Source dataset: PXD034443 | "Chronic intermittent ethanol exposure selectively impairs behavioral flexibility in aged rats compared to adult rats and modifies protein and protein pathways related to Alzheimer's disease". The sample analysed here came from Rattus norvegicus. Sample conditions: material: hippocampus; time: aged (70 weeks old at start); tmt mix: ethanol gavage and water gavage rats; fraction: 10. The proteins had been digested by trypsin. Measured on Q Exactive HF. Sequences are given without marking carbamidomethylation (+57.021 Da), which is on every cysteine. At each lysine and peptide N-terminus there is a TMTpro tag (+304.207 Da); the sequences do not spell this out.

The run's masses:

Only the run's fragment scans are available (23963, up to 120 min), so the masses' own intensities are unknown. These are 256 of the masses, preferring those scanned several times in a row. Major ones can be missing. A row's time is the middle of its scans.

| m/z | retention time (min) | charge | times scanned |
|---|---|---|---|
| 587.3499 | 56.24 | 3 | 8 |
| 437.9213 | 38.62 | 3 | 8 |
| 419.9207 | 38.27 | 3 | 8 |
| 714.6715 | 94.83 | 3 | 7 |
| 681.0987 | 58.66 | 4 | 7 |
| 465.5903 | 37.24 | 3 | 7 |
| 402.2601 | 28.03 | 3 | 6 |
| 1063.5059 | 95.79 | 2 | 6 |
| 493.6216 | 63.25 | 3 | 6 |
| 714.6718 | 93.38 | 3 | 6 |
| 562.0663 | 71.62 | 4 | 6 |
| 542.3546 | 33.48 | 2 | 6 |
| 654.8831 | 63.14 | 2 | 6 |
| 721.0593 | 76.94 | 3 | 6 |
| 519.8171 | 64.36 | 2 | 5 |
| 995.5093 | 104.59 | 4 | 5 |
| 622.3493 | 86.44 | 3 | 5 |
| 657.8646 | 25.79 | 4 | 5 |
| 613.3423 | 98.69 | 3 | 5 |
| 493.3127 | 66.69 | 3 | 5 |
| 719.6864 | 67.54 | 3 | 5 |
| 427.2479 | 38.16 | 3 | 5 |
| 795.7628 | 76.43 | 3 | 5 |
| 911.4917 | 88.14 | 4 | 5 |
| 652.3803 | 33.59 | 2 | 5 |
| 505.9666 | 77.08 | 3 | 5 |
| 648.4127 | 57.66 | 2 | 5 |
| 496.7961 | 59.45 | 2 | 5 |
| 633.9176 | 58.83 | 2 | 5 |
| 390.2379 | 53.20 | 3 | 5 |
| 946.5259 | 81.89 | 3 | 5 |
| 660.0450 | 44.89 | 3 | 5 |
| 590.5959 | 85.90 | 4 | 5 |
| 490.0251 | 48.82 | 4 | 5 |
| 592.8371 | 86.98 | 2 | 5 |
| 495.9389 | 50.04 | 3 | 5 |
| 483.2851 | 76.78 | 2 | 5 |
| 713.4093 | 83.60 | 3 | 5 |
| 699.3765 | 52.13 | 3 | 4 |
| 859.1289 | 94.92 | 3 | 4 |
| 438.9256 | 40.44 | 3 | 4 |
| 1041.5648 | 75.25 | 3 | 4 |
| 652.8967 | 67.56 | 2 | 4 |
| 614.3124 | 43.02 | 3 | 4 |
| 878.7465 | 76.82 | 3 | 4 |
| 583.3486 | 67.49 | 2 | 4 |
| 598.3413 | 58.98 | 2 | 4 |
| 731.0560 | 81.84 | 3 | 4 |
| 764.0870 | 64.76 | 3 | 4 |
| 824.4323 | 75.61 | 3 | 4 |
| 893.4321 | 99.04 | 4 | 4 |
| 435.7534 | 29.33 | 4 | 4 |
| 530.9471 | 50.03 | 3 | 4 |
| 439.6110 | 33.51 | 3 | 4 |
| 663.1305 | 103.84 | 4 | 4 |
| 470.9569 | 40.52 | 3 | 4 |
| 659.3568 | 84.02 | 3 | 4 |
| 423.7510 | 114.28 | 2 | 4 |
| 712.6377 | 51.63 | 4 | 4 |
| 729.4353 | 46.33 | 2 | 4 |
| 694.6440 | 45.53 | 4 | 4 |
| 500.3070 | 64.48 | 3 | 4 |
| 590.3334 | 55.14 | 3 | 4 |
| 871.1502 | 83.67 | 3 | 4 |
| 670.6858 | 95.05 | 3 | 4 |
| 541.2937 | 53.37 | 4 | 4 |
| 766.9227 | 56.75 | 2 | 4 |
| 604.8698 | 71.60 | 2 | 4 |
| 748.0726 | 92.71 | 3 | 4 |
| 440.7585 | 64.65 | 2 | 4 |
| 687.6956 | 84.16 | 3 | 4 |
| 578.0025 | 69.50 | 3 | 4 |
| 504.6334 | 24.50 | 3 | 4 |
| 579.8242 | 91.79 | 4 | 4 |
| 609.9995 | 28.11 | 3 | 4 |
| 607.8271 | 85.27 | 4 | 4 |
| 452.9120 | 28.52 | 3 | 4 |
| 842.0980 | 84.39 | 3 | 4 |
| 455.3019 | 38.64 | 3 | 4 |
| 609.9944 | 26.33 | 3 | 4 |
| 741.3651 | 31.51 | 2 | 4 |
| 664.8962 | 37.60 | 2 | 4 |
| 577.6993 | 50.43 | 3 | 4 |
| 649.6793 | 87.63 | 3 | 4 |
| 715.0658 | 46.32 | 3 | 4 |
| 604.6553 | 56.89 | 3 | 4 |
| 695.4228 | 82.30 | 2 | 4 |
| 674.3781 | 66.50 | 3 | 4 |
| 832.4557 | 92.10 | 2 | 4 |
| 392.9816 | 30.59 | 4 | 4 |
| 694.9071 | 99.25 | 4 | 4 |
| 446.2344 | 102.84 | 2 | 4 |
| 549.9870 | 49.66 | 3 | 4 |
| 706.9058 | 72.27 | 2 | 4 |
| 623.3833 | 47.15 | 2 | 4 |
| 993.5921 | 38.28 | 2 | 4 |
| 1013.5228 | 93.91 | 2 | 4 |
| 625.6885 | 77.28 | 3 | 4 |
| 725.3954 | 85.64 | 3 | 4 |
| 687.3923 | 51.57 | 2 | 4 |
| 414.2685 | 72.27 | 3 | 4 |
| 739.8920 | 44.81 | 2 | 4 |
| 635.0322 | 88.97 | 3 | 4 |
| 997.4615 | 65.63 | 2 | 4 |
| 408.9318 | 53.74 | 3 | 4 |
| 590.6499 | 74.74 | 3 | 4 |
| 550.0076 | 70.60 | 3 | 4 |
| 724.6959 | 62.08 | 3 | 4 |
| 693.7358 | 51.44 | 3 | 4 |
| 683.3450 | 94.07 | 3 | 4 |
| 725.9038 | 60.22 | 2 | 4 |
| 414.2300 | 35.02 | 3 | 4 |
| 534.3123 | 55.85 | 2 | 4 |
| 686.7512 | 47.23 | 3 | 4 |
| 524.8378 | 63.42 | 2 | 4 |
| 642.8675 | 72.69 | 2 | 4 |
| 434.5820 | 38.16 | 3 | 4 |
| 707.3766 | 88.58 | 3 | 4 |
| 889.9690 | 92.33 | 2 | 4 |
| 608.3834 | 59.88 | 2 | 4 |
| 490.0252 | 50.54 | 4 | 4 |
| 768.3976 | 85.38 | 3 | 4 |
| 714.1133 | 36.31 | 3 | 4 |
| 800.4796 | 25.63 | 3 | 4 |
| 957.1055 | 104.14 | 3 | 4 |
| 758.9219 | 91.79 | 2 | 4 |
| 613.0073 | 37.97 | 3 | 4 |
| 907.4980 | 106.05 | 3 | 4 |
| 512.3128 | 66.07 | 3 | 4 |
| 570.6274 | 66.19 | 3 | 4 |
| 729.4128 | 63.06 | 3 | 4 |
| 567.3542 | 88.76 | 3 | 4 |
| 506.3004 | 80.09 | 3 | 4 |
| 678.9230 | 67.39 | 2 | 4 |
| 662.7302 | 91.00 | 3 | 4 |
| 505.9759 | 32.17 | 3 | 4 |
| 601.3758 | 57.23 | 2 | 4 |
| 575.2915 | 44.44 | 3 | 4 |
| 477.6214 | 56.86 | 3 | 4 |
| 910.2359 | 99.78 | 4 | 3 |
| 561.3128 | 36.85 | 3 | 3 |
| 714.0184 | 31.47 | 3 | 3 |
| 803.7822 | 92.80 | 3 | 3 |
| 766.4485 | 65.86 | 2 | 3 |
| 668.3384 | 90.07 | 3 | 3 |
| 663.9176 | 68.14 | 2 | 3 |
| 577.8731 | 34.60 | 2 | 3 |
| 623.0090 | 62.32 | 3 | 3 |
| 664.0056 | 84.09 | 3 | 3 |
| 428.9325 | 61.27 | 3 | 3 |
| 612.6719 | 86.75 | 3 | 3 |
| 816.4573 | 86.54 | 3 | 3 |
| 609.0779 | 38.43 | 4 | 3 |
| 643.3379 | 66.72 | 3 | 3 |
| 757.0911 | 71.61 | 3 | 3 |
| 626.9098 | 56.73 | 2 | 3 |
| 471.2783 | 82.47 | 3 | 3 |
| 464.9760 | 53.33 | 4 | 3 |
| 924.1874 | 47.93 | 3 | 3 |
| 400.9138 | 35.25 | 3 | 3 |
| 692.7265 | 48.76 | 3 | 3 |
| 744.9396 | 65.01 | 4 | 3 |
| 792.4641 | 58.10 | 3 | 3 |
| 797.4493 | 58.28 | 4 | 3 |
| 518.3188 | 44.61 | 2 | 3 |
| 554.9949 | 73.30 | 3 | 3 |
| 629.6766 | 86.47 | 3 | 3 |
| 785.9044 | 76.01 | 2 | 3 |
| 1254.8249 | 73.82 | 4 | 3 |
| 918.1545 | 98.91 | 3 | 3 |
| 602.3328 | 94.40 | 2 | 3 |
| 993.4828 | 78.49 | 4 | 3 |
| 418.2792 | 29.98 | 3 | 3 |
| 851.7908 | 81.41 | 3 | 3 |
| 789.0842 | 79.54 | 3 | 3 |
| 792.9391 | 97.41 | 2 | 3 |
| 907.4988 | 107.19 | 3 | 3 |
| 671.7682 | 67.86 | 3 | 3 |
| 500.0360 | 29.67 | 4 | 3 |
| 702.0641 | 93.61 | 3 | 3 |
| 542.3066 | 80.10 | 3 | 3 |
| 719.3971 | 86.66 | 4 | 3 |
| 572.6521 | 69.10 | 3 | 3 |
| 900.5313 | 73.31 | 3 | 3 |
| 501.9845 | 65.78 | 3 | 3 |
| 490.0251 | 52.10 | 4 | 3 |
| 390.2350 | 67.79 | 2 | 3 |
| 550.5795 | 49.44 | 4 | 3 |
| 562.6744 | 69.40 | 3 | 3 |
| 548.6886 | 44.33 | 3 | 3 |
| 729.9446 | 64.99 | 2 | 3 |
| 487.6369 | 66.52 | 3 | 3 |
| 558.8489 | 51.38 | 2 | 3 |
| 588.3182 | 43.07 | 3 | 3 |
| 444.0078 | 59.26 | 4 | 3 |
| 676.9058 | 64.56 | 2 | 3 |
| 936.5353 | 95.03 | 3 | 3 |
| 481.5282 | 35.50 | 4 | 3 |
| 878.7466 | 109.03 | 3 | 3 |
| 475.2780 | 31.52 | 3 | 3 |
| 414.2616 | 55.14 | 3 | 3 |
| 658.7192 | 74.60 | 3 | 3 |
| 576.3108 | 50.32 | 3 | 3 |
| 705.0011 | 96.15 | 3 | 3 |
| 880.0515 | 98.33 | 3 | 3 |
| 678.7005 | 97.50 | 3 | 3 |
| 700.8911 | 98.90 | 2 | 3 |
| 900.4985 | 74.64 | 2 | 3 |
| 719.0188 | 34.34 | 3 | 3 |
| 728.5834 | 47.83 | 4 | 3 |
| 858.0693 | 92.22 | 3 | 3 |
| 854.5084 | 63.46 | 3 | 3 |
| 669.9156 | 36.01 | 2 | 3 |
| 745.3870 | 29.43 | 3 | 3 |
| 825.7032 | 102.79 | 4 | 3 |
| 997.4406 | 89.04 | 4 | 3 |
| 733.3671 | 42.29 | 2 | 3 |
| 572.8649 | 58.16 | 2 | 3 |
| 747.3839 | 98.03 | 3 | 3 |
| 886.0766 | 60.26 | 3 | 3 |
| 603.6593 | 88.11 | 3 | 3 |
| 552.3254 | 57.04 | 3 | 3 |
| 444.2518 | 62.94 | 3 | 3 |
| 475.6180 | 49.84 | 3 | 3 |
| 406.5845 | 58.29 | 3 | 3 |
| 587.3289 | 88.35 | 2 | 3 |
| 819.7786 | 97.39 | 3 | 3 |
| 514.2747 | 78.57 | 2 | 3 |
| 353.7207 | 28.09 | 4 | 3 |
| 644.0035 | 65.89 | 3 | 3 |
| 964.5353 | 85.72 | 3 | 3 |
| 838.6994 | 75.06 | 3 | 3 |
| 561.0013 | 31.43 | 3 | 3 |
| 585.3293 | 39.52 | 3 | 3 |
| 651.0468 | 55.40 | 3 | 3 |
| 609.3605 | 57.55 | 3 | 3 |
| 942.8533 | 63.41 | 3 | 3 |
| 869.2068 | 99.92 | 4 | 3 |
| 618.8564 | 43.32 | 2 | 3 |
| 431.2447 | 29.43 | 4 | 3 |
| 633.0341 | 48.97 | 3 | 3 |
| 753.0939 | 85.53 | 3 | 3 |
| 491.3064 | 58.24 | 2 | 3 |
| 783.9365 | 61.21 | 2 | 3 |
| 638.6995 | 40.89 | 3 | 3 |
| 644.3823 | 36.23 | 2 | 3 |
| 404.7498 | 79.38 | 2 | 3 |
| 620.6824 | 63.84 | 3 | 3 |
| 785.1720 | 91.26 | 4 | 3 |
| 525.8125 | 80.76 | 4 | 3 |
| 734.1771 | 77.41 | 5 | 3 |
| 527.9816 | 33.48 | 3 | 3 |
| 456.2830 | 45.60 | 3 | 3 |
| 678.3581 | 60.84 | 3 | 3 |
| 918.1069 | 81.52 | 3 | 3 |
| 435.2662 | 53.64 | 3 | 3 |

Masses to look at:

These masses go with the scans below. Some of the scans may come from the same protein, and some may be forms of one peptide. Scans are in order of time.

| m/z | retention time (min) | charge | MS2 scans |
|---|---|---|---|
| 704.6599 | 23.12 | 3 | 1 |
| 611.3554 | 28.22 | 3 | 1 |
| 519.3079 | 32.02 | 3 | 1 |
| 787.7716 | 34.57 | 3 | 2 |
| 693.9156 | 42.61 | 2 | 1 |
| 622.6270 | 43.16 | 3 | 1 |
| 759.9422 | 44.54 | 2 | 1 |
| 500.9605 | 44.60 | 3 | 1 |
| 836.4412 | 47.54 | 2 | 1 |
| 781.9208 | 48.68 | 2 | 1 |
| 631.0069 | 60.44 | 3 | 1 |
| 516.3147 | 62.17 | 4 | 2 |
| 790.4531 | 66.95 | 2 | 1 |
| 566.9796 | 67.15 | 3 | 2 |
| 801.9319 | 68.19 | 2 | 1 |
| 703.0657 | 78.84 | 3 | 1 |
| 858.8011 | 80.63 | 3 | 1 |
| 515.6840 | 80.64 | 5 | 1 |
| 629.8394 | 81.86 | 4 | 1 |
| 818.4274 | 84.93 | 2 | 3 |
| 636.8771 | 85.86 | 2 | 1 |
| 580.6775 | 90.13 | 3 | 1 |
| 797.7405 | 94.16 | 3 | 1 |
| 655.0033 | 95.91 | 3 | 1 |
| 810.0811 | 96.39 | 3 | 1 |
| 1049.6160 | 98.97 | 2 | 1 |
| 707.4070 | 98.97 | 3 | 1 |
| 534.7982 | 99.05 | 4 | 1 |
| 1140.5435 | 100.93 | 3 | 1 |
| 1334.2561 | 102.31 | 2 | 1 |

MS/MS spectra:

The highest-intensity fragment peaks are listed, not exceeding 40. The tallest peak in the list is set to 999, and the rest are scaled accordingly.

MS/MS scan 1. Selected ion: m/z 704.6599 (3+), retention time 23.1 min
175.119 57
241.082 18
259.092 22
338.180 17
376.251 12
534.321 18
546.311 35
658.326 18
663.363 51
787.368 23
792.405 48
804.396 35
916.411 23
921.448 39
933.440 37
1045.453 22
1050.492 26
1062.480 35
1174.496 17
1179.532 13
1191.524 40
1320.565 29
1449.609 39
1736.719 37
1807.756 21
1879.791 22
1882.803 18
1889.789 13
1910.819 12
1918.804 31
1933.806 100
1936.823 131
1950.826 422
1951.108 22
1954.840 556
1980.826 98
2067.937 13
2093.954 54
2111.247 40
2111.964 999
Fragment ions: 175.119 (y1), 546.311 (y4), 338.180 (y5 2+), 804.396 (y6), 933.440 (y7), 1062.480 (y8), 1191.524 (y9), 1320.565 (y10), 1449.609 (y11), 1736.719 (y14), 376.251 (b1), 534.321 (b3), 663.363 (b4), 792.405 (b5), 921.448 (b6), 1050.492 (b7), 1179.532 (b8), 658.326 (y5-NH3), 787.368 (y6-NH3), 916.411 (y7-NH3), 1045.453 (y8-NH3), 1174.496 (y9-NH3), 2111.964 (precursor)
Interpretation: AGTEEEEEEEEQSRR (prob. 0.99)
Protein: Proteasome assembly chaperone 1 (Psmg1, A6KPT1)

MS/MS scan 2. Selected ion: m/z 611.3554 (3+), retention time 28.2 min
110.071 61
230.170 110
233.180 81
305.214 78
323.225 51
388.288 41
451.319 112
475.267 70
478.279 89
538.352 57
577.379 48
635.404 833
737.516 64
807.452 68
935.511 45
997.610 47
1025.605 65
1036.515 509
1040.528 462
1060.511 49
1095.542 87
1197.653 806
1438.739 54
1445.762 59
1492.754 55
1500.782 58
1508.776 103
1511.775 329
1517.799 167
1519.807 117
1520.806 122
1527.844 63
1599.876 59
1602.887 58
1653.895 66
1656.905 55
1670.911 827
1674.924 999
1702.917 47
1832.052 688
Fragment ions: 451.319 (y1), 538.352 (y2), 635.404 (y3), 807.452 (y5), 935.511 (y7), 1095.542 (y8), 737.516 (b1), 1025.605 (b4), 1197.653 (b6), 997.610 (a4), 1832.052 (precursor), 305.214 (intact tag)
Interpretation: KCGAGDPSK (prob. 0.99)
Protein: receptor protein-tyrosine kinase (Epha4, D3ZZK3)

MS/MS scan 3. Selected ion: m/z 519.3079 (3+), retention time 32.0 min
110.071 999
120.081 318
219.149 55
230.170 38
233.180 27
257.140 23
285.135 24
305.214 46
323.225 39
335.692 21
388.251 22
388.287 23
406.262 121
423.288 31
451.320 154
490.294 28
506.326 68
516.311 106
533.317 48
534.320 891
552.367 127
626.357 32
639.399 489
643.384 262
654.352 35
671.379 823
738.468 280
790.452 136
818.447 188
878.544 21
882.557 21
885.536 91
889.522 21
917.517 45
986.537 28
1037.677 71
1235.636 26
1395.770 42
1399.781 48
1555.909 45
Fragment ions: 451.320 (y1), 552.367 (y2), 639.399 (y3), 738.468 (y4), 885.536 (y5), 406.262 (b1), 534.320 (b2), 671.379 (b3), 818.447 (b4), 917.517 (b5), 516.311 (b2-H2O), 654.352 (b3-NH3), 986.537 (b6-H2O), 506.326 (a2), 643.384 (a3), 790.452 (a4), 889.522 (a5), 1555.909 (precursor), 257.140 (int. HF-CO), 285.135 (int. HF), 110.071 (imm H), 120.081 (imm F), 305.214 (intact tag)
Interpretation: TQHFVSTK (prob. 0.99)
Protein: Tissue alpha-L-fucosidase (Fuca1, P17164)

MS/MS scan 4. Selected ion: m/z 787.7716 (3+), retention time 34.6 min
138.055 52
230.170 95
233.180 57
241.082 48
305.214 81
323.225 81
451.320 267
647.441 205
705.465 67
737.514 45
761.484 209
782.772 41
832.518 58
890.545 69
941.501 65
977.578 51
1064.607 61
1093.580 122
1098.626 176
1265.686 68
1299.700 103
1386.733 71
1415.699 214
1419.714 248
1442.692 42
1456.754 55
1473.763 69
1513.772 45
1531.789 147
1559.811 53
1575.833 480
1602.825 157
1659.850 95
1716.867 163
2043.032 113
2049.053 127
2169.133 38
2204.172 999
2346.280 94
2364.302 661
Fragment ions: 451.320 (y1), 647.441 (y3), 761.484 (y5), 832.518 (y6), 737.514 (b1), 305.214 (intact tag)
Interpretation: KMNDSNSSGAGGPVK (prob. 0.90)
Protein: Ras-related protein Rab-8B (Rab8b, P70550)

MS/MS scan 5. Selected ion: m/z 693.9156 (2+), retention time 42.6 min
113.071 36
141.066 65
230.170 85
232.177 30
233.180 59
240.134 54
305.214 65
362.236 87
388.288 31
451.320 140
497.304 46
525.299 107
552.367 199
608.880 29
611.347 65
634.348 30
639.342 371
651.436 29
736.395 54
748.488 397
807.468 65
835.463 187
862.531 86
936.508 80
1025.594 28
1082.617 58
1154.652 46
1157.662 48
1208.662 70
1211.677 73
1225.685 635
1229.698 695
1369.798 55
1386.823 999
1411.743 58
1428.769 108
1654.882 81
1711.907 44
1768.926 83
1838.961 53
Fragment ions: 451.320 (y1), 552.367 (y2), 651.436 (y3), 748.488 (y4), 862.531 (y5), 1025.594 (y6), 362.236 (b1), 525.299 (b2), 639.342 (b3), 736.395 (b4), 835.463 (b5), 936.508 (b6), 497.304 (a2), 611.347 (a3), 807.468 (a5), 1386.823 (precursor), 305.214 (intact tag)
Interpretation: GYNPVTK (prob. 0.99)
Protein: Carboxypeptidase D (Cpd, Q9JHW1)

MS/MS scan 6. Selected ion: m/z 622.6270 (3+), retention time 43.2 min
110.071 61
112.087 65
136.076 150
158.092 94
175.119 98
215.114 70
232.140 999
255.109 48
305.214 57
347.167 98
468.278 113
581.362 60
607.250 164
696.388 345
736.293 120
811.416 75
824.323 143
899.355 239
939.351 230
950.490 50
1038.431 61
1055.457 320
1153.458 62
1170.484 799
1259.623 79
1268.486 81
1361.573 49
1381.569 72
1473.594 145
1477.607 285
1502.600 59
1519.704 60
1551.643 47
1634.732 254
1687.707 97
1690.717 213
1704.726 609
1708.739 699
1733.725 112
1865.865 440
Fragment ions: 175.119 (y1), 232.140 (y2), 347.167 (y3), 607.250 (y5), 736.293 (y6), 899.355 (y7), 1055.457 (y8), 1170.484 (y9), 468.278 (b1), 581.362 (b2), 696.388 (b3), 811.416 (b4), 1259.623 (b7), 1519.704 (b9), 1634.732 (b10), 158.092 (y1-NH3), 215.114 (y2-NH3), 1038.431 (y8-NH3), 1153.458 (y9-NH3), 1268.486 (y10-NH3), 1381.569 (y11-NH3), 950.490 (b5-NH3), 1865.865 (precursor), 112.087 (imm R-NH3), 136.076 (imm Y), 305.214 (intact tag)
Interpretation: YLDDRYEMEDGR (prob. 0.99)
Protein: Adenylate cyclase type 9 (Adcy9, M0R5U4)

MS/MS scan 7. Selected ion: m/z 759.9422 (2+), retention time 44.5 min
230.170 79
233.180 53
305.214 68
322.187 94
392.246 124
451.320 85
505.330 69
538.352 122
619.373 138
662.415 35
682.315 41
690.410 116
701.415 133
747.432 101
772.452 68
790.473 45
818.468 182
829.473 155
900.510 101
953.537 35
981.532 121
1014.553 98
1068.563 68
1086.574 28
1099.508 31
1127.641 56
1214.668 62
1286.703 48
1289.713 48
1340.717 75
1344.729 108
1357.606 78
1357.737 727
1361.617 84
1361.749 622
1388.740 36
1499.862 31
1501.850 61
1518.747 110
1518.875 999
Fragment ions: 451.320 (y1), 538.352 (y2), 701.415 (y3), 772.452 (y4), 829.473 (y5), 900.510 (y6), 1014.553 (y7), 1127.641 (y8), 392.246 (b1), 505.330 (b2), 619.373 (b3), 690.410 (b4), 747.432 (b5), 818.468 (b6), 981.532 (b7), 1068.563 (b8), 662.415 (a4), 790.473 (a6), 953.537 (a7), 1518.875 (precursor), 305.214 (intact tag)
Interpretation: SLNAGAYSK (prob. 0.99)
Protein: Palmitoyl-protein thioesterase 1 (Ppt1, P45479)

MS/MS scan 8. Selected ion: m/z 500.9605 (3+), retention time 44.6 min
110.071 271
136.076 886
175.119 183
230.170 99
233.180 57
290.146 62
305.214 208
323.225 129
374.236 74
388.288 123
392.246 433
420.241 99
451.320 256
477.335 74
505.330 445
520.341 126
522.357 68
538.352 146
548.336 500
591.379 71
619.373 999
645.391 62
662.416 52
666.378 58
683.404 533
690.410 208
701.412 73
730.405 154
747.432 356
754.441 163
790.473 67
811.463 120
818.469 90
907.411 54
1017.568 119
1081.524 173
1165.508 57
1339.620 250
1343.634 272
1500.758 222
Compared with scan 7, the neutral mass is about 18.01 Da lighter. Recurring here: scan 7's b1, b2, b3, b4, b5, b6 and y1. Moved by the same mass: scan 7's y2 to 520.341, y3 to 683.404, y4 to 754.441, y5 to 811.463.
Fragment ions: 451.320 (y1), 520.341 (y2), 683.404 (y3), 754.441 (y4), 811.463 (y5), 392.246 (b1), 505.330 (b2), 619.373 (b3), 690.410 (b4), 747.432 (b5), 818.469 (b6), 666.378 (y3-NH3), 730.405 (b5-NH3), 477.335 (a2), 591.379 (a3), 662.416 (a4), 790.473 (a6), 136.076 (imm Y), 305.214 (intact tag)
Interpretation: SLNAGAYS[Dehydrated]K (prob. 0.80)
Protein: Palmitoyl-protein thioesterase 1 (Ppt1, P45479), if the peptide is right

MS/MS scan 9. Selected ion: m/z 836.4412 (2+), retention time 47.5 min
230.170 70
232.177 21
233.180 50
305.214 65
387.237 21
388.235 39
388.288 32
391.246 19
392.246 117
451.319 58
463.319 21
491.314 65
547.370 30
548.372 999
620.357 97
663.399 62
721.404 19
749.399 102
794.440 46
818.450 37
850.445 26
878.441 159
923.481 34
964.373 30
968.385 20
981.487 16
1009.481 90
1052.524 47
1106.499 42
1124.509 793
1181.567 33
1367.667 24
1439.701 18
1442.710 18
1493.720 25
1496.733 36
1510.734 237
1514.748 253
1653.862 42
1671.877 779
Fragment ions: 451.319 (y1), 548.372 (y2), 663.399 (y3), 794.440 (y4), 923.481 (y5), 1052.524 (y6), 1181.567 (y7), 392.246 (b1), 491.314 (b2), 620.357 (b3), 749.399 (b4), 878.441 (b5), 1009.481 (b6), 1124.509 (b7), 1106.499 (b7-H2O), 463.319 (a2), 721.404 (a4), 850.445 (a5), 981.487 (a6), 1671.877 (precursor), 305.214 (intact tag)
Interpretation: SVEEEMDPK (prob. 0.99)
Protein: Calcium/calmodulin-dependent protein kinase type IV (Camk4, P13234)

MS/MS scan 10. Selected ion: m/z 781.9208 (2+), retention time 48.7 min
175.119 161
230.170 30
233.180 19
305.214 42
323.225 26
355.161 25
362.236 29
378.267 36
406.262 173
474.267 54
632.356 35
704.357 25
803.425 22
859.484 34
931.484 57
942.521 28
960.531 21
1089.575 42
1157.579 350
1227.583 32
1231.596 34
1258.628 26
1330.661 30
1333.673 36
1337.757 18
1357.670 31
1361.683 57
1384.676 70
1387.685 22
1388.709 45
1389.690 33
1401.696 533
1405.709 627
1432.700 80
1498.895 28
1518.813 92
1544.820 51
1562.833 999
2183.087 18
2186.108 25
Fragment ions: -
Interpretation: unidentified

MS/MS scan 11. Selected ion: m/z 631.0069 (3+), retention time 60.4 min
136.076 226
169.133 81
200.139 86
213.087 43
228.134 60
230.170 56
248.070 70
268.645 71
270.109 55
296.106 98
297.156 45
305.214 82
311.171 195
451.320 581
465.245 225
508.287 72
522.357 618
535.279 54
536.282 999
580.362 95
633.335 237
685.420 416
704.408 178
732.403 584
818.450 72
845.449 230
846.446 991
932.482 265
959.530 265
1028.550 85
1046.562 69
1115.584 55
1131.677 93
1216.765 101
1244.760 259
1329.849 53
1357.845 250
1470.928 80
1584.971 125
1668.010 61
Fragment ions: 451.320 (y1), 522.357 (y2), 685.420 (y3), 845.449 (y4), 932.482 (y5), 465.245 (b1), 536.282 (b2), 633.335 (b3), 732.403 (b4), 846.446 (b5), 959.530 (b6), 1046.562 (b7), 1028.550 (b7-H2O), 508.287 (a2), 704.408 (a4), 818.450 (a5), 200.139 (int. NI-CO), 228.134 (int. NI), 248.070 (int. SC), 311.171 (int. PVN), 136.076 (imm Y), 305.214 (intact tag)
Interpretation: CAPVNISCYAK (prob. 0.99)
Protein: Choline transporter-like protein 1 (Slc44a1, Q8VII6)

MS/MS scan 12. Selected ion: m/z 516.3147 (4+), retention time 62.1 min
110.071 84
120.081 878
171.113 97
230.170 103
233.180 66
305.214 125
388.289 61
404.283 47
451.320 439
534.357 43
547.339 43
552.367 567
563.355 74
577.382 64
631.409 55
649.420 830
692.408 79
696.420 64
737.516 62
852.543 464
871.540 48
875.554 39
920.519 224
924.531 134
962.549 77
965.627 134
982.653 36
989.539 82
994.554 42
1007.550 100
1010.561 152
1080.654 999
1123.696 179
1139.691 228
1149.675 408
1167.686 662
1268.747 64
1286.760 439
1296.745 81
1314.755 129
Fragment ions: 451.320 (y1), 552.367 (y2), 649.420 (y3), 737.516 (b1), 852.543 (b2), 965.627 (b3), 1080.654 (b4), 1167.686 (b5), 1314.755 (b6), 534.357 (y2-H2O), 631.409 (y3-H2O), 1149.675 (b5-H2O), 1296.745 (b6-H2O), 1139.691 (a5), 1286.760 (a6), 120.081 (imm F), 305.214 (intact tag)
Interpretation: KDIDSFVPTK (prob. 0.99)
Protein: Dihydrolipoyllysine-residue acetyltransferase component of pyruvate dehydrogenase complex, mitochondrial (Dlat, P08461)

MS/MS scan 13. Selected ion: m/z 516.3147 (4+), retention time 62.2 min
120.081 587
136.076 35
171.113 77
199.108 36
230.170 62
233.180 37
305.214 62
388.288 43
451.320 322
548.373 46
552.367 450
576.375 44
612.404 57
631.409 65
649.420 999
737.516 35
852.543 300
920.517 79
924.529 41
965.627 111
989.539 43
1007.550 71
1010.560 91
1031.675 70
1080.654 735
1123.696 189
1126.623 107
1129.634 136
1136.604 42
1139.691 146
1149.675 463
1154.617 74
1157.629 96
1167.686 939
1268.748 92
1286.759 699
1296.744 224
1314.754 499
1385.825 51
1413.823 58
The same precursor as scan 12 and at about the same time. Recurring here: scan 12's b2, b3, b4, b5, b6, y1, y2 and y3.
Fragment ions: 451.320 (y1), 552.367 (y2), 649.420 (y3), 737.516 (b1), 852.543 (b2), 965.627 (b3), 1080.654 (b4), 1167.686 (b5), 1314.754 (b6), 1413.823 (b7), 631.409 (y3-H2O), 1149.675 (b5-H2O), 1296.744 (b6-H2O), 1139.691 (a5), 1286.759 (a6), 1385.825 (a7), 171.113 (int. PT-CO), 199.108 (int. PT), 120.081 (imm F), 305.214 (intact tag)
Interpretation: KDIDSFVPTK (prob. 0.99)
Protein: Dihydrolipoyllysine-residue acetyltransferase component of pyruvate dehydrogenase complex, mitochondrial (Dlat, P08461)

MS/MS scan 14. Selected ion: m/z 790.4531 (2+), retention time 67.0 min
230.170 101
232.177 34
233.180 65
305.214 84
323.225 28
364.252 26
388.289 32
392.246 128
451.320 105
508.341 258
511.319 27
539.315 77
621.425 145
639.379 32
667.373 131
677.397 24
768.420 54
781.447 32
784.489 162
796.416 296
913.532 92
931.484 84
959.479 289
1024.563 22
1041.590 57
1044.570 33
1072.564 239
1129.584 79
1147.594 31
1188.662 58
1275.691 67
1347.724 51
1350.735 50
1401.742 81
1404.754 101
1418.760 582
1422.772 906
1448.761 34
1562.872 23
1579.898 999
Fragment ions: 451.320 (y1), 508.341 (y2), 621.425 (y3), 784.489 (y4), 913.532 (y5), 1041.590 (y6), 1188.662 (y7), 392.246 (b1), 539.315 (b2), 667.373 (b3), 796.416 (b4), 959.479 (b5), 1072.564 (b6), 1129.584 (b7), 1024.563 (y6-NH3), 364.252 (a1), 511.319 (a2), 639.379 (a3), 768.420 (a4), 931.484 (a5), 1044.570 (a6), 781.447 (precursor-H2O 2+), 1579.898 (precursor), 305.214 (intact tag)
Interpretation: SFQEYLGK (prob. 0.99)
Protein: Guanine nucleotide-binding protein-like 1 (Gnl1, Q6MG06)

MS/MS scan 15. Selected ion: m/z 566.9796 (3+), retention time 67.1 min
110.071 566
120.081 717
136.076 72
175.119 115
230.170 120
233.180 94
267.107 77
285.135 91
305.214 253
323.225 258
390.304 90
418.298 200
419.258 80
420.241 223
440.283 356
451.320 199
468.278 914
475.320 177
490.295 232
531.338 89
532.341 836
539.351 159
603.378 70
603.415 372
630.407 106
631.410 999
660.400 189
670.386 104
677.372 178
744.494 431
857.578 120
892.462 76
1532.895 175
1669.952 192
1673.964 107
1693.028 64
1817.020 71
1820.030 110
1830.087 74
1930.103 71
Fragment ions: 175.119 (y1), 677.372 (y6), 892.462 (y8), 419.258 (b1), 490.295 (b2), 603.378 (b3), 660.400 (b4), 120.081 (imm F), 305.214 (intact tag)
Interpretation: NAIGFSQGGQFLR (prob. 0.90)
Protein: Palmitoyl-protein thioesterase 1 (Ppt1, P45479)

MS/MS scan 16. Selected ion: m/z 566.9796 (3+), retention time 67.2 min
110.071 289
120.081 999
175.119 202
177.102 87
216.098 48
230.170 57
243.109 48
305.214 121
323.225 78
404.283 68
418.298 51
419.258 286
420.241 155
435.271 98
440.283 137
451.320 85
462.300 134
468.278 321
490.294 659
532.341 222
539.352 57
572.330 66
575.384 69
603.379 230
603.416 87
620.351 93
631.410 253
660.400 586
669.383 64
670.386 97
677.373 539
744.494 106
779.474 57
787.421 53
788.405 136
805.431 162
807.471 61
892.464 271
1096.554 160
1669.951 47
The same precursor as scan 15 and at about the same time. Shared peaks include that scan's b1, b2, b3, b4, y1, y6 and y8.
Fragment ions: 175.119 (y1), 435.271 (y3), 620.351 (y5), 677.373 (y6), 805.431 (y7), 892.464 (y8), 1096.554 (y10), 419.258 (b1), 490.294 (b2), 603.379 (b3), 660.400 (b4), 807.471 (b5), 788.405 (y7-NH3), 462.300 (a2), 575.384 (a3), 779.474 (a5), 216.098 (int. SQ), 243.109 (int. QGG), 120.081 (imm F), 305.214 (intact tag)
Interpretation: NAIGFSQGGQFLR (prob. 0.99)
Protein: Palmitoyl-protein thioesterase 1 (Ppt1, P45479)

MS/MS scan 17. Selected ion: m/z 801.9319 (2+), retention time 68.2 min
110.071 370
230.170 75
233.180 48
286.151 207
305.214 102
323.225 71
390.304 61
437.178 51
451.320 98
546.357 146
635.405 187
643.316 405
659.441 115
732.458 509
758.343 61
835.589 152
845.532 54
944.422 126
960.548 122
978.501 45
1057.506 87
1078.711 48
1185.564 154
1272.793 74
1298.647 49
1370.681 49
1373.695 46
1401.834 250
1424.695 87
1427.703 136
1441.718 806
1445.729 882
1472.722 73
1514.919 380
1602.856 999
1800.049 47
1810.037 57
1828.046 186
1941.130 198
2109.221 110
Fragment ions: 286.151 (y2), 643.316 (y6), 758.343 (y7), 944.422 (y8), 1057.506 (y9), 1185.564 (y10), 546.357 (b2), 659.441 (b3), 960.548 (b5), 390.304 (a1), 1602.856 (precursor), 305.214 (intact tag)
Interpretation: LQIWDTAGQE[Dehydrated]R (prob. 0.55) / LQIWDT[Dehydrated]AGQER (prob. 0.20) / LQLWDTAGQE[Dehydrated]R (prob. 0.10)
Protein: Ras-related protein Rab-8B (Rab8b, P70550) (or a close relative)

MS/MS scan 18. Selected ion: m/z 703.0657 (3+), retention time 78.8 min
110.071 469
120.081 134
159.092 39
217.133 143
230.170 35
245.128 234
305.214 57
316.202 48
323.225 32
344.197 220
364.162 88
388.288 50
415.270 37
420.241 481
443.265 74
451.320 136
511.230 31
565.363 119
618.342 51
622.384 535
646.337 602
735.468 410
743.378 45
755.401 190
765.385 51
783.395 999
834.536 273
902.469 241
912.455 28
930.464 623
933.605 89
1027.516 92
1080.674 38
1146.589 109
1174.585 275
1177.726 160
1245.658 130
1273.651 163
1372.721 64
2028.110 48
Fragment ions: 451.320 (y1), 565.363 (y2), 622.384 (y3), 735.468 (y4), 834.536 (y5), 933.605 (y6), 1080.674 (y7), 1177.726 (y8), 420.241 (b1), 646.337 (b3), 783.395 (b4), 930.464 (b5), 1027.516 (b6), 1174.585 (b7), 1273.651 (b8), 1372.721 (b9), 765.385 (b4-H2O), 912.455 (b5-H2O), 618.342 (a3), 755.401 (a4), 902.469 (a5), 1146.589 (a7), 1245.658 (a8), 217.133 (int. FP-CO), 245.128 (int. FP), 344.197 (int. PFV), 364.162 (int. PEH), 443.265 (int. PFVV), 511.230 (int. PEHF), 110.071 (imm H), 120.081 (imm F), 305.214 (intact tag)
Interpretation: DPEHFPFVVLGNK (prob. 0.99)
Protein: small monomeric GTPase (Rab9b, D3ZP15)

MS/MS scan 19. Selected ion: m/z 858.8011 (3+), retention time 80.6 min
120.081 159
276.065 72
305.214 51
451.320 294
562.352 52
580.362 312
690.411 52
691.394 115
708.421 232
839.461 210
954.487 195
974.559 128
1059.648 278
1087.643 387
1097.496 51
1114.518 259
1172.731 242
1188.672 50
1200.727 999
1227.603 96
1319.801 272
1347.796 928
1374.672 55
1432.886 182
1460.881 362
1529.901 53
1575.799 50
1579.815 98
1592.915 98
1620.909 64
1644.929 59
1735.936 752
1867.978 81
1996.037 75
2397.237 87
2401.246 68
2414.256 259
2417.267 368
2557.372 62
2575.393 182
Fragment ions: 451.320 (y1), 580.362 (y2), 708.421 (y3), 839.461 (y4), 954.487 (y5), 1114.518 (y6), 1227.603 (y7), 1374.672 (y8), 974.559 (b6), 1087.643 (b7), 1200.727 (b8), 1347.796 (b9), 1460.881 (b10), 1620.909 (b11), 1735.936 (b12), 562.352 (y2-H2O), 690.411 (y3-H2O), 691.394 (y3-NH3), 1097.496 (y6-NH3), 1059.648 (a7), 1172.731 (a8), 1319.801 (a9), 1432.886 (a10), 1592.915 (a11), 276.065 (int. CD), 120.081 (imm F), 305.214 (intact tag)
Interpretation: IRPESSILFLCDMQEK (prob. 0.99)
Protein: Isochorismatase domain containing 2A (Isoc2a, A0A8I6GL72)

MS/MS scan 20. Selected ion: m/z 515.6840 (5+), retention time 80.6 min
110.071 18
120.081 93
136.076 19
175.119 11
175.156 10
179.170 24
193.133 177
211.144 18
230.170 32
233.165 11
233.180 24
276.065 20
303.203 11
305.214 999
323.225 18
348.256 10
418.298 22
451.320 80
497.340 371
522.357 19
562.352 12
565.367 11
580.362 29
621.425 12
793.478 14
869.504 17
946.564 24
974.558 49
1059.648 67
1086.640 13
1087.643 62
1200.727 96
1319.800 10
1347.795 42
Same neutral mass as scan 19, in a different charge state and at about the same time. The peaks in common include that scan's b6, b7, b8, b9, y1 and y2.
Fragment ions: 451.320 (y1), 580.362 (y2), 418.298 (b1), 974.558 (b6), 1087.643 (b7), 1200.727 (b8), 1347.795 (b9), 562.352 (y2-H2O), 946.564 (a6), 1059.648 (a7), 1319.800 (a9), 120.081 (imm F), 305.214 (intact tag)
Interpretation: IRPESSILFLCDMQEK (prob. 0.90)
Protein: Isochorismatase domain containing 2A (Isoc2a, A0A8I6GL72)

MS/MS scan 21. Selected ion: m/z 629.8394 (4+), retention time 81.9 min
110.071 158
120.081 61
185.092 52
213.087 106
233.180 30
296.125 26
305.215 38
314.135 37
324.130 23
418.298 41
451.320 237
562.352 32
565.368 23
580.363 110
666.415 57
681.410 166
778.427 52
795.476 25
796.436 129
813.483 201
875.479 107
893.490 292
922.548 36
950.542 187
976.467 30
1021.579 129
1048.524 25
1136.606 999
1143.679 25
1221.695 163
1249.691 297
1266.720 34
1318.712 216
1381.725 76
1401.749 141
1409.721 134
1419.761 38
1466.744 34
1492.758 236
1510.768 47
Fragment ions: 451.320 (y1), 580.363 (y2), 681.410 (y3), 796.436 (y4), 893.490 (y5), 418.298 (b1), 565.368 (b2), 666.415 (b3), 813.483 (b4), 950.542 (b5), 1021.579 (b6), 1136.606 (b7), 1249.691 (b8), 1409.721 (b9), 1510.768 (b10), 562.352 (y2-H2O), 778.427 (y4-H2O), 875.479 (y5-H2O), 795.476 (b4-H2O), 1492.758 (b10-H2O), 922.548 (a5), 1221.695 (a8), 1381.725 (a9), 185.092 (int. PD-CO), 213.087 (int. PD), 296.125 (int. PDT-H2O), 314.135 (int. PDT), 324.130 (int. HAD), 110.071 (imm H), 120.081 (imm F), 305.215 (intact tag)
Interpretation: LFTFHADICTLPDTEK (prob. 0.99)
Protein: Albumin (ALB, P02769, Bos taurus), a common contaminant

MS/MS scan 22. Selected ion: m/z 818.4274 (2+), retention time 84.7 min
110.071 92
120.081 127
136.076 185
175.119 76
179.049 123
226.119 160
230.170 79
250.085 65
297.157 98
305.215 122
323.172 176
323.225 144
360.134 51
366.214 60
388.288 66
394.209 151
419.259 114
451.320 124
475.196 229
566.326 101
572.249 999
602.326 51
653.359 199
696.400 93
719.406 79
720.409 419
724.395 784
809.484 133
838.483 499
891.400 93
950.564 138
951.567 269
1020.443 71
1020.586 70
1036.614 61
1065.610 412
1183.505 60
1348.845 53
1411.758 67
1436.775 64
Fragment ions: 179.049 (y1), 250.085 (y2), 475.196 (y4), 572.249 (y5), 419.259 (b1), 566.326 (b2), 653.359 (b3), 724.395 (b4), 950.564 (b6), 360.134 (y3-H2O), 696.400 (a4), 226.119 (int. PQ), 297.157 (int. PQA), 323.172 (int. PPQ), 394.209 (int. PPQA), 120.081 (imm F), 305.215 (intact tag)
Interpretation: NFSAIINPPQAC (prob. 0.99)
Protein: Dihydrolipoyllysine-residue acetyltransferase component of pyruvate dehydrogenase complex, mitochondrial (Dlat, P08461)

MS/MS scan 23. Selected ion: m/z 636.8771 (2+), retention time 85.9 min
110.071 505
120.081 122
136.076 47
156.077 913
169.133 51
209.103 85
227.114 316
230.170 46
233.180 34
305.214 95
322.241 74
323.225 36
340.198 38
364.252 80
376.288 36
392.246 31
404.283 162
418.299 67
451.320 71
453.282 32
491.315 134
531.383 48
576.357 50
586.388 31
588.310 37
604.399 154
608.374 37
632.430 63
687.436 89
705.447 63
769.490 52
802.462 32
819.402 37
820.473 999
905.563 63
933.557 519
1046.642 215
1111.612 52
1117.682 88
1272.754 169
Fragment ions: 156.077 (y1), 227.114 (y2), 340.198 (y3), 453.282 (y4), 404.283 (b1), 491.315 (b2), 604.399 (b3), 705.447 (b4), 820.473 (b5), 933.557 (b6), 1046.642 (b7), 1117.682 (b8), 209.103 (y2-H2O), 586.388 (b3-H2O), 687.436 (b4-H2O), 802.462 (b5-H2O), 376.288 (a1), 905.563 (a6), 1272.754 (precursor), 110.071 (imm H), 305.214 (intact tag)
Interpretation: VSITDLLAH (prob. 0.99)
Protein: receptor protein-tyrosine kinase (Epha4, D3ZZK3)

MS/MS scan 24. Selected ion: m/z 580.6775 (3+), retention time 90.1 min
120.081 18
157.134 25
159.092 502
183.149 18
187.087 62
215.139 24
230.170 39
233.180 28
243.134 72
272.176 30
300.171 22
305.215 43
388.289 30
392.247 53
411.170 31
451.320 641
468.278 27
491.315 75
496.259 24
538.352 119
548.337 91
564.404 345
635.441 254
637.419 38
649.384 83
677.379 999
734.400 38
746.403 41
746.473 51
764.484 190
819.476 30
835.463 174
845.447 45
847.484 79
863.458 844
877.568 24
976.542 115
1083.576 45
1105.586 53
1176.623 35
Fragment ions: 451.320 (y1), 564.404 (y2), 635.441 (y3), 764.484 (y4), 877.568 (y5), 392.247 (b1), 491.315 (b2), 548.337 (b3), 677.379 (b4), 863.458 (b5), 976.542 (b6), 1105.586 (b7), 1176.623 (b8), 746.473 (y4-H2O), 845.447 (b5-H2O), 649.384 (a4), 835.463 (a5), 215.139 (int. LE-CO), 243.134 (int. LE), 272.176 (int. WL-CO), 300.171 (int. WL), 159.092 (imm W), 305.215 (intact tag)
Interpretation: SVGEWLEAIK (prob. 0.99)
Protein: a variant or close relative of receptor protein-tyrosine kinase (Epha4, D3ZZK3)

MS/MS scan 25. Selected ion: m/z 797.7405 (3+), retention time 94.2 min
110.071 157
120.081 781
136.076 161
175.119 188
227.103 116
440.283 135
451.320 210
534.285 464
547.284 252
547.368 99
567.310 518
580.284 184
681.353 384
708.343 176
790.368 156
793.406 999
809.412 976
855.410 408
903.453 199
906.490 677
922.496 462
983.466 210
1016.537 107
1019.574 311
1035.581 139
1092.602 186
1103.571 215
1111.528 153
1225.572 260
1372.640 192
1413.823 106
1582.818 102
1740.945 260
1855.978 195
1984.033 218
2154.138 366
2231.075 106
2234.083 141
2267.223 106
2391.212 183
Fragment ions: 175.119 (y1), 580.284 (y4), 708.343 (y5), 855.410 (y6), 983.466 (y7), 1111.528 (y8), 1225.572 (y9), 1372.640 (y10), 567.310 (b2), 793.406 (b4), 906.490 (b5), 1019.574 (b6), 2391.212 (precursor), 227.103 (int. PE), 120.081 (imm F), 136.076 (imm Y)
Interpretation: FDPELLFNQQFQYQNR (prob. 0.99)
Protein: Prostaglandin G/H synthase 2 (Ptgs2, P35355)

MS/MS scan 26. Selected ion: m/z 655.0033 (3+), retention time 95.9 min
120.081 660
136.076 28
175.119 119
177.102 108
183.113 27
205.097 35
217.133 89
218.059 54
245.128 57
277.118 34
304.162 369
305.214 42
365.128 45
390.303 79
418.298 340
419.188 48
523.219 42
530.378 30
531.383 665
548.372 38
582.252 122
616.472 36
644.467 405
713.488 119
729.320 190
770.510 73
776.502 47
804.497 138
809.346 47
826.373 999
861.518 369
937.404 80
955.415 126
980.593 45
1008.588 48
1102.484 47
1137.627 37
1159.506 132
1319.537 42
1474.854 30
Fragment ions: 175.119 (y1), 304.162 (y2), 419.188 (y3), 582.252 (y4), 729.320 (y5), 826.373 (y6), 955.415 (y7), 1102.484 (y8), 1159.506 (y9), 1319.537 (y10), 418.298 (b1), 531.383 (b2), 644.467 (b3), 804.497 (b4), 861.518 (b5), 1008.588 (b6), 1137.627 (b7), 809.346 (y6-NH3), 937.404 (y7-H2O), 390.303 (a1), 616.472 (a3), 776.502 (a4), 980.593 (a6), 177.102 (int. GF-CO), 205.097 (int. GF), 217.133 (int. PF-CO), 218.059 (int. CG), 245.128 (int. PF), 277.118 (int. FE), 365.128 (int. CGF), 523.219 (int. PFYD), 120.081 (imm F), 136.076 (imm Y), 305.214 (intact tag)
Interpretation: ILLCGFEPFYDER (prob. 0.99)
Protein: Calcium/calmodulin-dependent protein kinase type IV (Camk4, P13234)

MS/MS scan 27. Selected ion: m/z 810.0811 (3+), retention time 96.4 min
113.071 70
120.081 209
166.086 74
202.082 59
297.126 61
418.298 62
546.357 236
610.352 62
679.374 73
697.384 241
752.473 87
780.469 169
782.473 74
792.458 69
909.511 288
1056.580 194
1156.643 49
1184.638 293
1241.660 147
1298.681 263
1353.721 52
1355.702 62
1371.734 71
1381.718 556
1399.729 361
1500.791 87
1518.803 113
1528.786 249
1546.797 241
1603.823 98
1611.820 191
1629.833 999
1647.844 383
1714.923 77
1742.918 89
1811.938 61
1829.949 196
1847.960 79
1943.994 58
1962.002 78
Fragment ions: 166.086 (y1), 297.126 (y2), 418.298 (b1), 546.357 (b2), 780.469 (b4), 909.511 (b5), 1056.580 (b6), 1184.638 (b7), 1241.660 (b8), 1298.681 (b9), 1399.729 (b10), 1546.797 (b11), 1647.844 (b12), 1847.960 (b14), 1962.002 (b15), 1381.718 (b10-H2O), 1528.786 (b11-H2O), 1629.833 (b12-H2O), 1742.918 (b13-H2O), 1829.949 (b14-H2O), 1943.994 (b15-H2O), 752.473 (a4), 1156.643 (a7), 1371.734 (a10), 1518.803 (a11), 202.082 (int. SN), 120.081 (imm F)
Interpretation: LQPHEFQGGTFTISNLGMF (prob. 0.99)
Protein: Dihydrolipoyllysine-residue acetyltransferase component of pyruvate dehydrogenase complex, mitochondrial (Dlat, P08461)

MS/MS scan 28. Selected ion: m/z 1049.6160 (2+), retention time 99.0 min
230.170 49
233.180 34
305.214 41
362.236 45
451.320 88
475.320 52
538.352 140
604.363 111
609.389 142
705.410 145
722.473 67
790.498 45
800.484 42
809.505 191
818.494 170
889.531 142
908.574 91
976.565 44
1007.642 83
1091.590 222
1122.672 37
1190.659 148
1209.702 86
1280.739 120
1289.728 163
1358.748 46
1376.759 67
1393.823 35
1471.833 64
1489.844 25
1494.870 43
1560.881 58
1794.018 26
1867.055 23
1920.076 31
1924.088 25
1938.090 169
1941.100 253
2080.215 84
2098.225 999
Fragment ions: 451.320 (y1), 538.352 (y2), 609.389 (y3), 722.473 (y4), 809.505 (y5), 908.574 (y6), 1007.642 (y7), 1122.672 (y8), 1209.702 (y9), 1280.739 (y10), 1393.823 (y11), 1494.870 (y12), 362.236 (b1), 475.320 (b2), 604.363 (b3), 705.410 (b4), 818.494 (b5), 889.531 (b6), 976.565 (b7), 1091.590 (b8), 1190.659 (b9), 1289.728 (b10), 1376.759 (b11), 1489.844 (b12), 1560.881 (b13), 800.484 (b5-H2O), 1358.748 (b11-H2O), 1471.833 (b12-H2O), 790.498 (a5), 2098.225 (precursor), 305.214 (intact tag)
Interpretation: GLETIASDVVSLASK (prob. 0.99)
Protein: Dihydrolipoyllysine-residue acetyltransferase component of pyruvate dehydrogenase complex, mitochondrial (Dlat, P08461)

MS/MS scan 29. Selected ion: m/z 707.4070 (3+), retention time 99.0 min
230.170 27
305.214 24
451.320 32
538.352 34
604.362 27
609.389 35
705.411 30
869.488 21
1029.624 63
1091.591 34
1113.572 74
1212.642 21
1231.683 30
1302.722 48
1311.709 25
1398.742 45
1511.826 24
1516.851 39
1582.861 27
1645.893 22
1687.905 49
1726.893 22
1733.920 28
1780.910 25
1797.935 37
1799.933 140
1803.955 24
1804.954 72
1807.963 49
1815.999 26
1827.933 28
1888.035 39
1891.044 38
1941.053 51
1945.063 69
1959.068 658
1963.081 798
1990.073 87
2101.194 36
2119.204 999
Fragment ions: 451.320 (y1), 538.352 (y2), 609.389 (y3), 1231.683 (y9), 1302.722 (y10), 1516.851 (y12), 1645.893 (y13), 604.362 (b3), 705.411 (b4), 1113.572 (b8), 1212.642 (b9), 1311.709 (b10), 1398.742 (b11), 1511.826 (b12), 1582.861 (b13), 305.214 (intact tag)
Interpretation: GLETIASDVVSLASK and a sodium ion in place of a proton (+21.982 Da), position not fixed by the fragments (prob. 0.40)
Protein: Dihydrolipoyllysine-residue acetyltransferase component of pyruvate dehydrogenase complex, mitochondrial (Dlat, P08461), if the peptide is right

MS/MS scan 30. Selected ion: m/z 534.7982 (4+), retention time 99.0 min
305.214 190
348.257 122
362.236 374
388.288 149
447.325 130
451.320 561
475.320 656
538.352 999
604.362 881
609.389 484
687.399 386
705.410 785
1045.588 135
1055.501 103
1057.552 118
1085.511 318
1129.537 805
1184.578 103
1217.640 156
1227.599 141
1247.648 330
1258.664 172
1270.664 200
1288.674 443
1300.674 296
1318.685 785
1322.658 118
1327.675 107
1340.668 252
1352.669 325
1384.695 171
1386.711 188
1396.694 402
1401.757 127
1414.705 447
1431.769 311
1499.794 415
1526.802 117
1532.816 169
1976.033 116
Compared with scan 28, the neutral mass is about 37.95 Da heavier. Shared peaks include scan 28's b1, b2, b3, b4, y1, y2 and y3. Moved by the same mass: that scan's b8 to 1129.537, b10 to 1327.675, b11 to 1414.705, y9 to 1247.648, y10 to 1318.685.
Fragment ions: 451.320 (y1), 538.352 (y2), 609.389 (y3), 1247.648 (y9), 1318.685 (y10), 1431.769 (y11), 1532.816 (y12), 362.236 (b1), 475.320 (b2), 604.362 (b3), 705.410 (b4), 1129.537 (b8), 1327.675 (b10), 1414.705 (b11), 1300.674 (y10-H2O), 687.399 (b4-H2O), 1396.694 (b11-H2O), 447.325 (a2), 1386.711 (a11), 305.214 (intact tag)
Interpretation: GLETIASDVVSLASK plus a calcium ion in place of two protons (+37.947 Da), site not determined (prob. 0.90)
Protein: Dihydrolipoyllysine-residue acetyltransferase component of pyruvate dehydrogenase complex, mitochondrial (Dlat, P08461)

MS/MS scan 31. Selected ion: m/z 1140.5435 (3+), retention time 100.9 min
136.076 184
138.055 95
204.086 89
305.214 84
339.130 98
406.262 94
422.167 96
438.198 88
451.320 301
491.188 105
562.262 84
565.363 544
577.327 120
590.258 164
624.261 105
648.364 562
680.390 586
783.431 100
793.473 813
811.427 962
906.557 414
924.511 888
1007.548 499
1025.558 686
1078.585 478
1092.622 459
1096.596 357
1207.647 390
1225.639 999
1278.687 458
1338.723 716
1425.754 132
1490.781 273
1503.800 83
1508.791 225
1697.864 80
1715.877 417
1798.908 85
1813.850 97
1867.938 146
Fragment ions: -
Interpretation: no confident match

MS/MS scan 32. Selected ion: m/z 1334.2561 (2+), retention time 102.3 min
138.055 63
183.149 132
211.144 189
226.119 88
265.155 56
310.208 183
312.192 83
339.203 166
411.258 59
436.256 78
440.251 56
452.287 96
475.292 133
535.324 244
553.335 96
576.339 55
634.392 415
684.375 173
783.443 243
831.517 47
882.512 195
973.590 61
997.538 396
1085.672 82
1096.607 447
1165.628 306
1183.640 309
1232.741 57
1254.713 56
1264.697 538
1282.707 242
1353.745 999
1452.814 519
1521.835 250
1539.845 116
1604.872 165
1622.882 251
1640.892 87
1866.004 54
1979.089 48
Fragment ions: 265.155 (y2), 475.292 (y4), 576.339 (y5), 684.375 (b3), 783.443 (b4), 882.512 (b5), 997.538 (b6), 1096.607 (b7), 1183.640 (b8), 1282.707 (b9), 1353.745 (b10), 1452.814 (b11), 1539.845 (b12), 1640.892 (b13), 1866.004 (b16), 1979.089 (b17), 1165.628 (b8-H2O), 1264.697 (b9-H2O), 1521.835 (b12-H2O), 1622.882 (b13-H2O), 1254.713 (a9), 183.149 (int. PI-CO), 211.144 (int. PI), 226.119 (int. PAG), 312.192 (int. ITP), 339.203 (int. PAGL), 411.258 (int. TPIV), 452.287 (int. PAGLI), 553.335 (int. PAGLIT)
Interpretation: QNHVVDVSVAVSTPAGLITPIVF (prob. 0.99)
Protein: Dihydrolipoyllysine-residue acetyltransferase component of pyruvate dehydrogenase complex, mitochondrial (Dlat, P08461)

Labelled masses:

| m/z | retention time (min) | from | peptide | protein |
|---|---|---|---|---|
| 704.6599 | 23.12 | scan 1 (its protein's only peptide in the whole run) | AGTEEEEEEEEQSRR | Psmg1 (rests on one peptide) |
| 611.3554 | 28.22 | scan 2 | KCGAGDPSK | Epha4 |
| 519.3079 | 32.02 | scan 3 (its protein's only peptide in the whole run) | TQHFVSTK | Fuca1 (rests on one peptide) |
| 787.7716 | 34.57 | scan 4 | KMNDSNSSGAGGPVK | Rab8b |
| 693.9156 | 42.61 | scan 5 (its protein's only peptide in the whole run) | GYNPVTK | Cpd (rests on one peptide) |
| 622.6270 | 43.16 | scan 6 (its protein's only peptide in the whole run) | YLDDRYEMEDGR | Adcy9 (rests on one peptide) |
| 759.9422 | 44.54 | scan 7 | SLNAGAYSK | Ppt1 |
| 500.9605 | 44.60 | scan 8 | SLNAGAYS[Dehydrated]K (uncertain) | Ppt1, if the peptide is right |
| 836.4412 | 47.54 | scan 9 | SVEEEMDPK | Camk4 |
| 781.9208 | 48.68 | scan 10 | not assigned | - |
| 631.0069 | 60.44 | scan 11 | CAPVNISCYAK | Slc44a1 |
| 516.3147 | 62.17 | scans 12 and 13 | KDIDSFVPTK | Dlat |
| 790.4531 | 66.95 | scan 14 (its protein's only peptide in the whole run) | SFQEYLGK | Gnl1 (rests on one peptide) |
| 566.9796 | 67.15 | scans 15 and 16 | NAIGFSQGGQFLR | Ppt1 |
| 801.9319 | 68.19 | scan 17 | LQIWDTAGQE[Dehydrated]R (site uncertain) | Rab8b (or a close relative) |
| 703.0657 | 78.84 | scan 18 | DPEHFPFVVLGNK | Rab9b |
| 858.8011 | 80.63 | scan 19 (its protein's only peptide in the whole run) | IRPESSILFLCDMQEK | Isoc2a (rests on one peptide) |
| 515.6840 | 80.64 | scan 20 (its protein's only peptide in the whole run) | IRPESSILFLCDMQEK | Isoc2a (rests on one peptide) |
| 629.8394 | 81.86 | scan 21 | LFTFHADICTLPDTEK | ALB of Bos taurus, a contaminant |
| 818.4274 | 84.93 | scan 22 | NFSAIINPPQAC | Dlat |
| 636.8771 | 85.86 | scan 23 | VSITDLLAH | Epha4 |
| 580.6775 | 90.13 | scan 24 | SVGEWLEAIK | a variant or close relative of Epha4 |
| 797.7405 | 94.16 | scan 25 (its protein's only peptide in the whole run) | FDPELLFNQQFQYQNR | Ptgs2 (rests on one peptide) |
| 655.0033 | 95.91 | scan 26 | ILLCGFEPFYDER | Camk4 |
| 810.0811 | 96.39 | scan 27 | LQPHEFQGGTFTISNLGMF | Dlat |
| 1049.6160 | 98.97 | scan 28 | GLETIASDVVSLASK | Dlat |
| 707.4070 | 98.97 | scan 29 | GLETIASDVVSLASK with a sodium ion in place of a proton (+21.982 Da); the site is not settled (only a guess) | Dlat, if the peptide is right |
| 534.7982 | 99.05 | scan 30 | GLETIASDVVSLASK and a calcium ion in place of two protons (+37.947 Da), position not fixed by the fragments | Dlat |
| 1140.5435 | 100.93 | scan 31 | not assigned | - |
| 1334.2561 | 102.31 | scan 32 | QNHVVDVSVAVSTPAGLITPIVF | Dlat |

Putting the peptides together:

- Scans 2, 23 and 24: 3 peptides of receptor protein-tyrosine kinase (Epha4, D3ZZK3) or of its close relatives.
- Scans 4 and 17: 2 peptides of Ras-related protein Rab-8B (Rab8b, P70550). These scans cover residues 59-69 and 176-190 of its 207 residues. 1 of the peptides could also come from a close relative.
- Scans 7, 15 and 16: 2 peptides of Palmitoyl-protein thioesterase 1 (Ppt1, P45479). These scans cover residues 110-122 and 166-174 of its 306 residues. Scan 8 may belong here too.
- Scans 9 and 26: 2 peptides of Calcium/calmodulin-dependent protein kinase type IV (Camk4, P13234). These scans cover residues 229-241 and 443-451 of its 474 residues.
- Scans 12, 13, 22, 27, 28, 30 and 32: 5 peptides of Dihydrolipoyllysine-residue acetyltransferase component of pyruvate dehydrogenase complex, mitochondrial (Dlat, P08461). These scans cover residues 373-382, 490-512, 518-532, 538-556 and 560-571 of its 632 residues. Scan 29 may belong here too.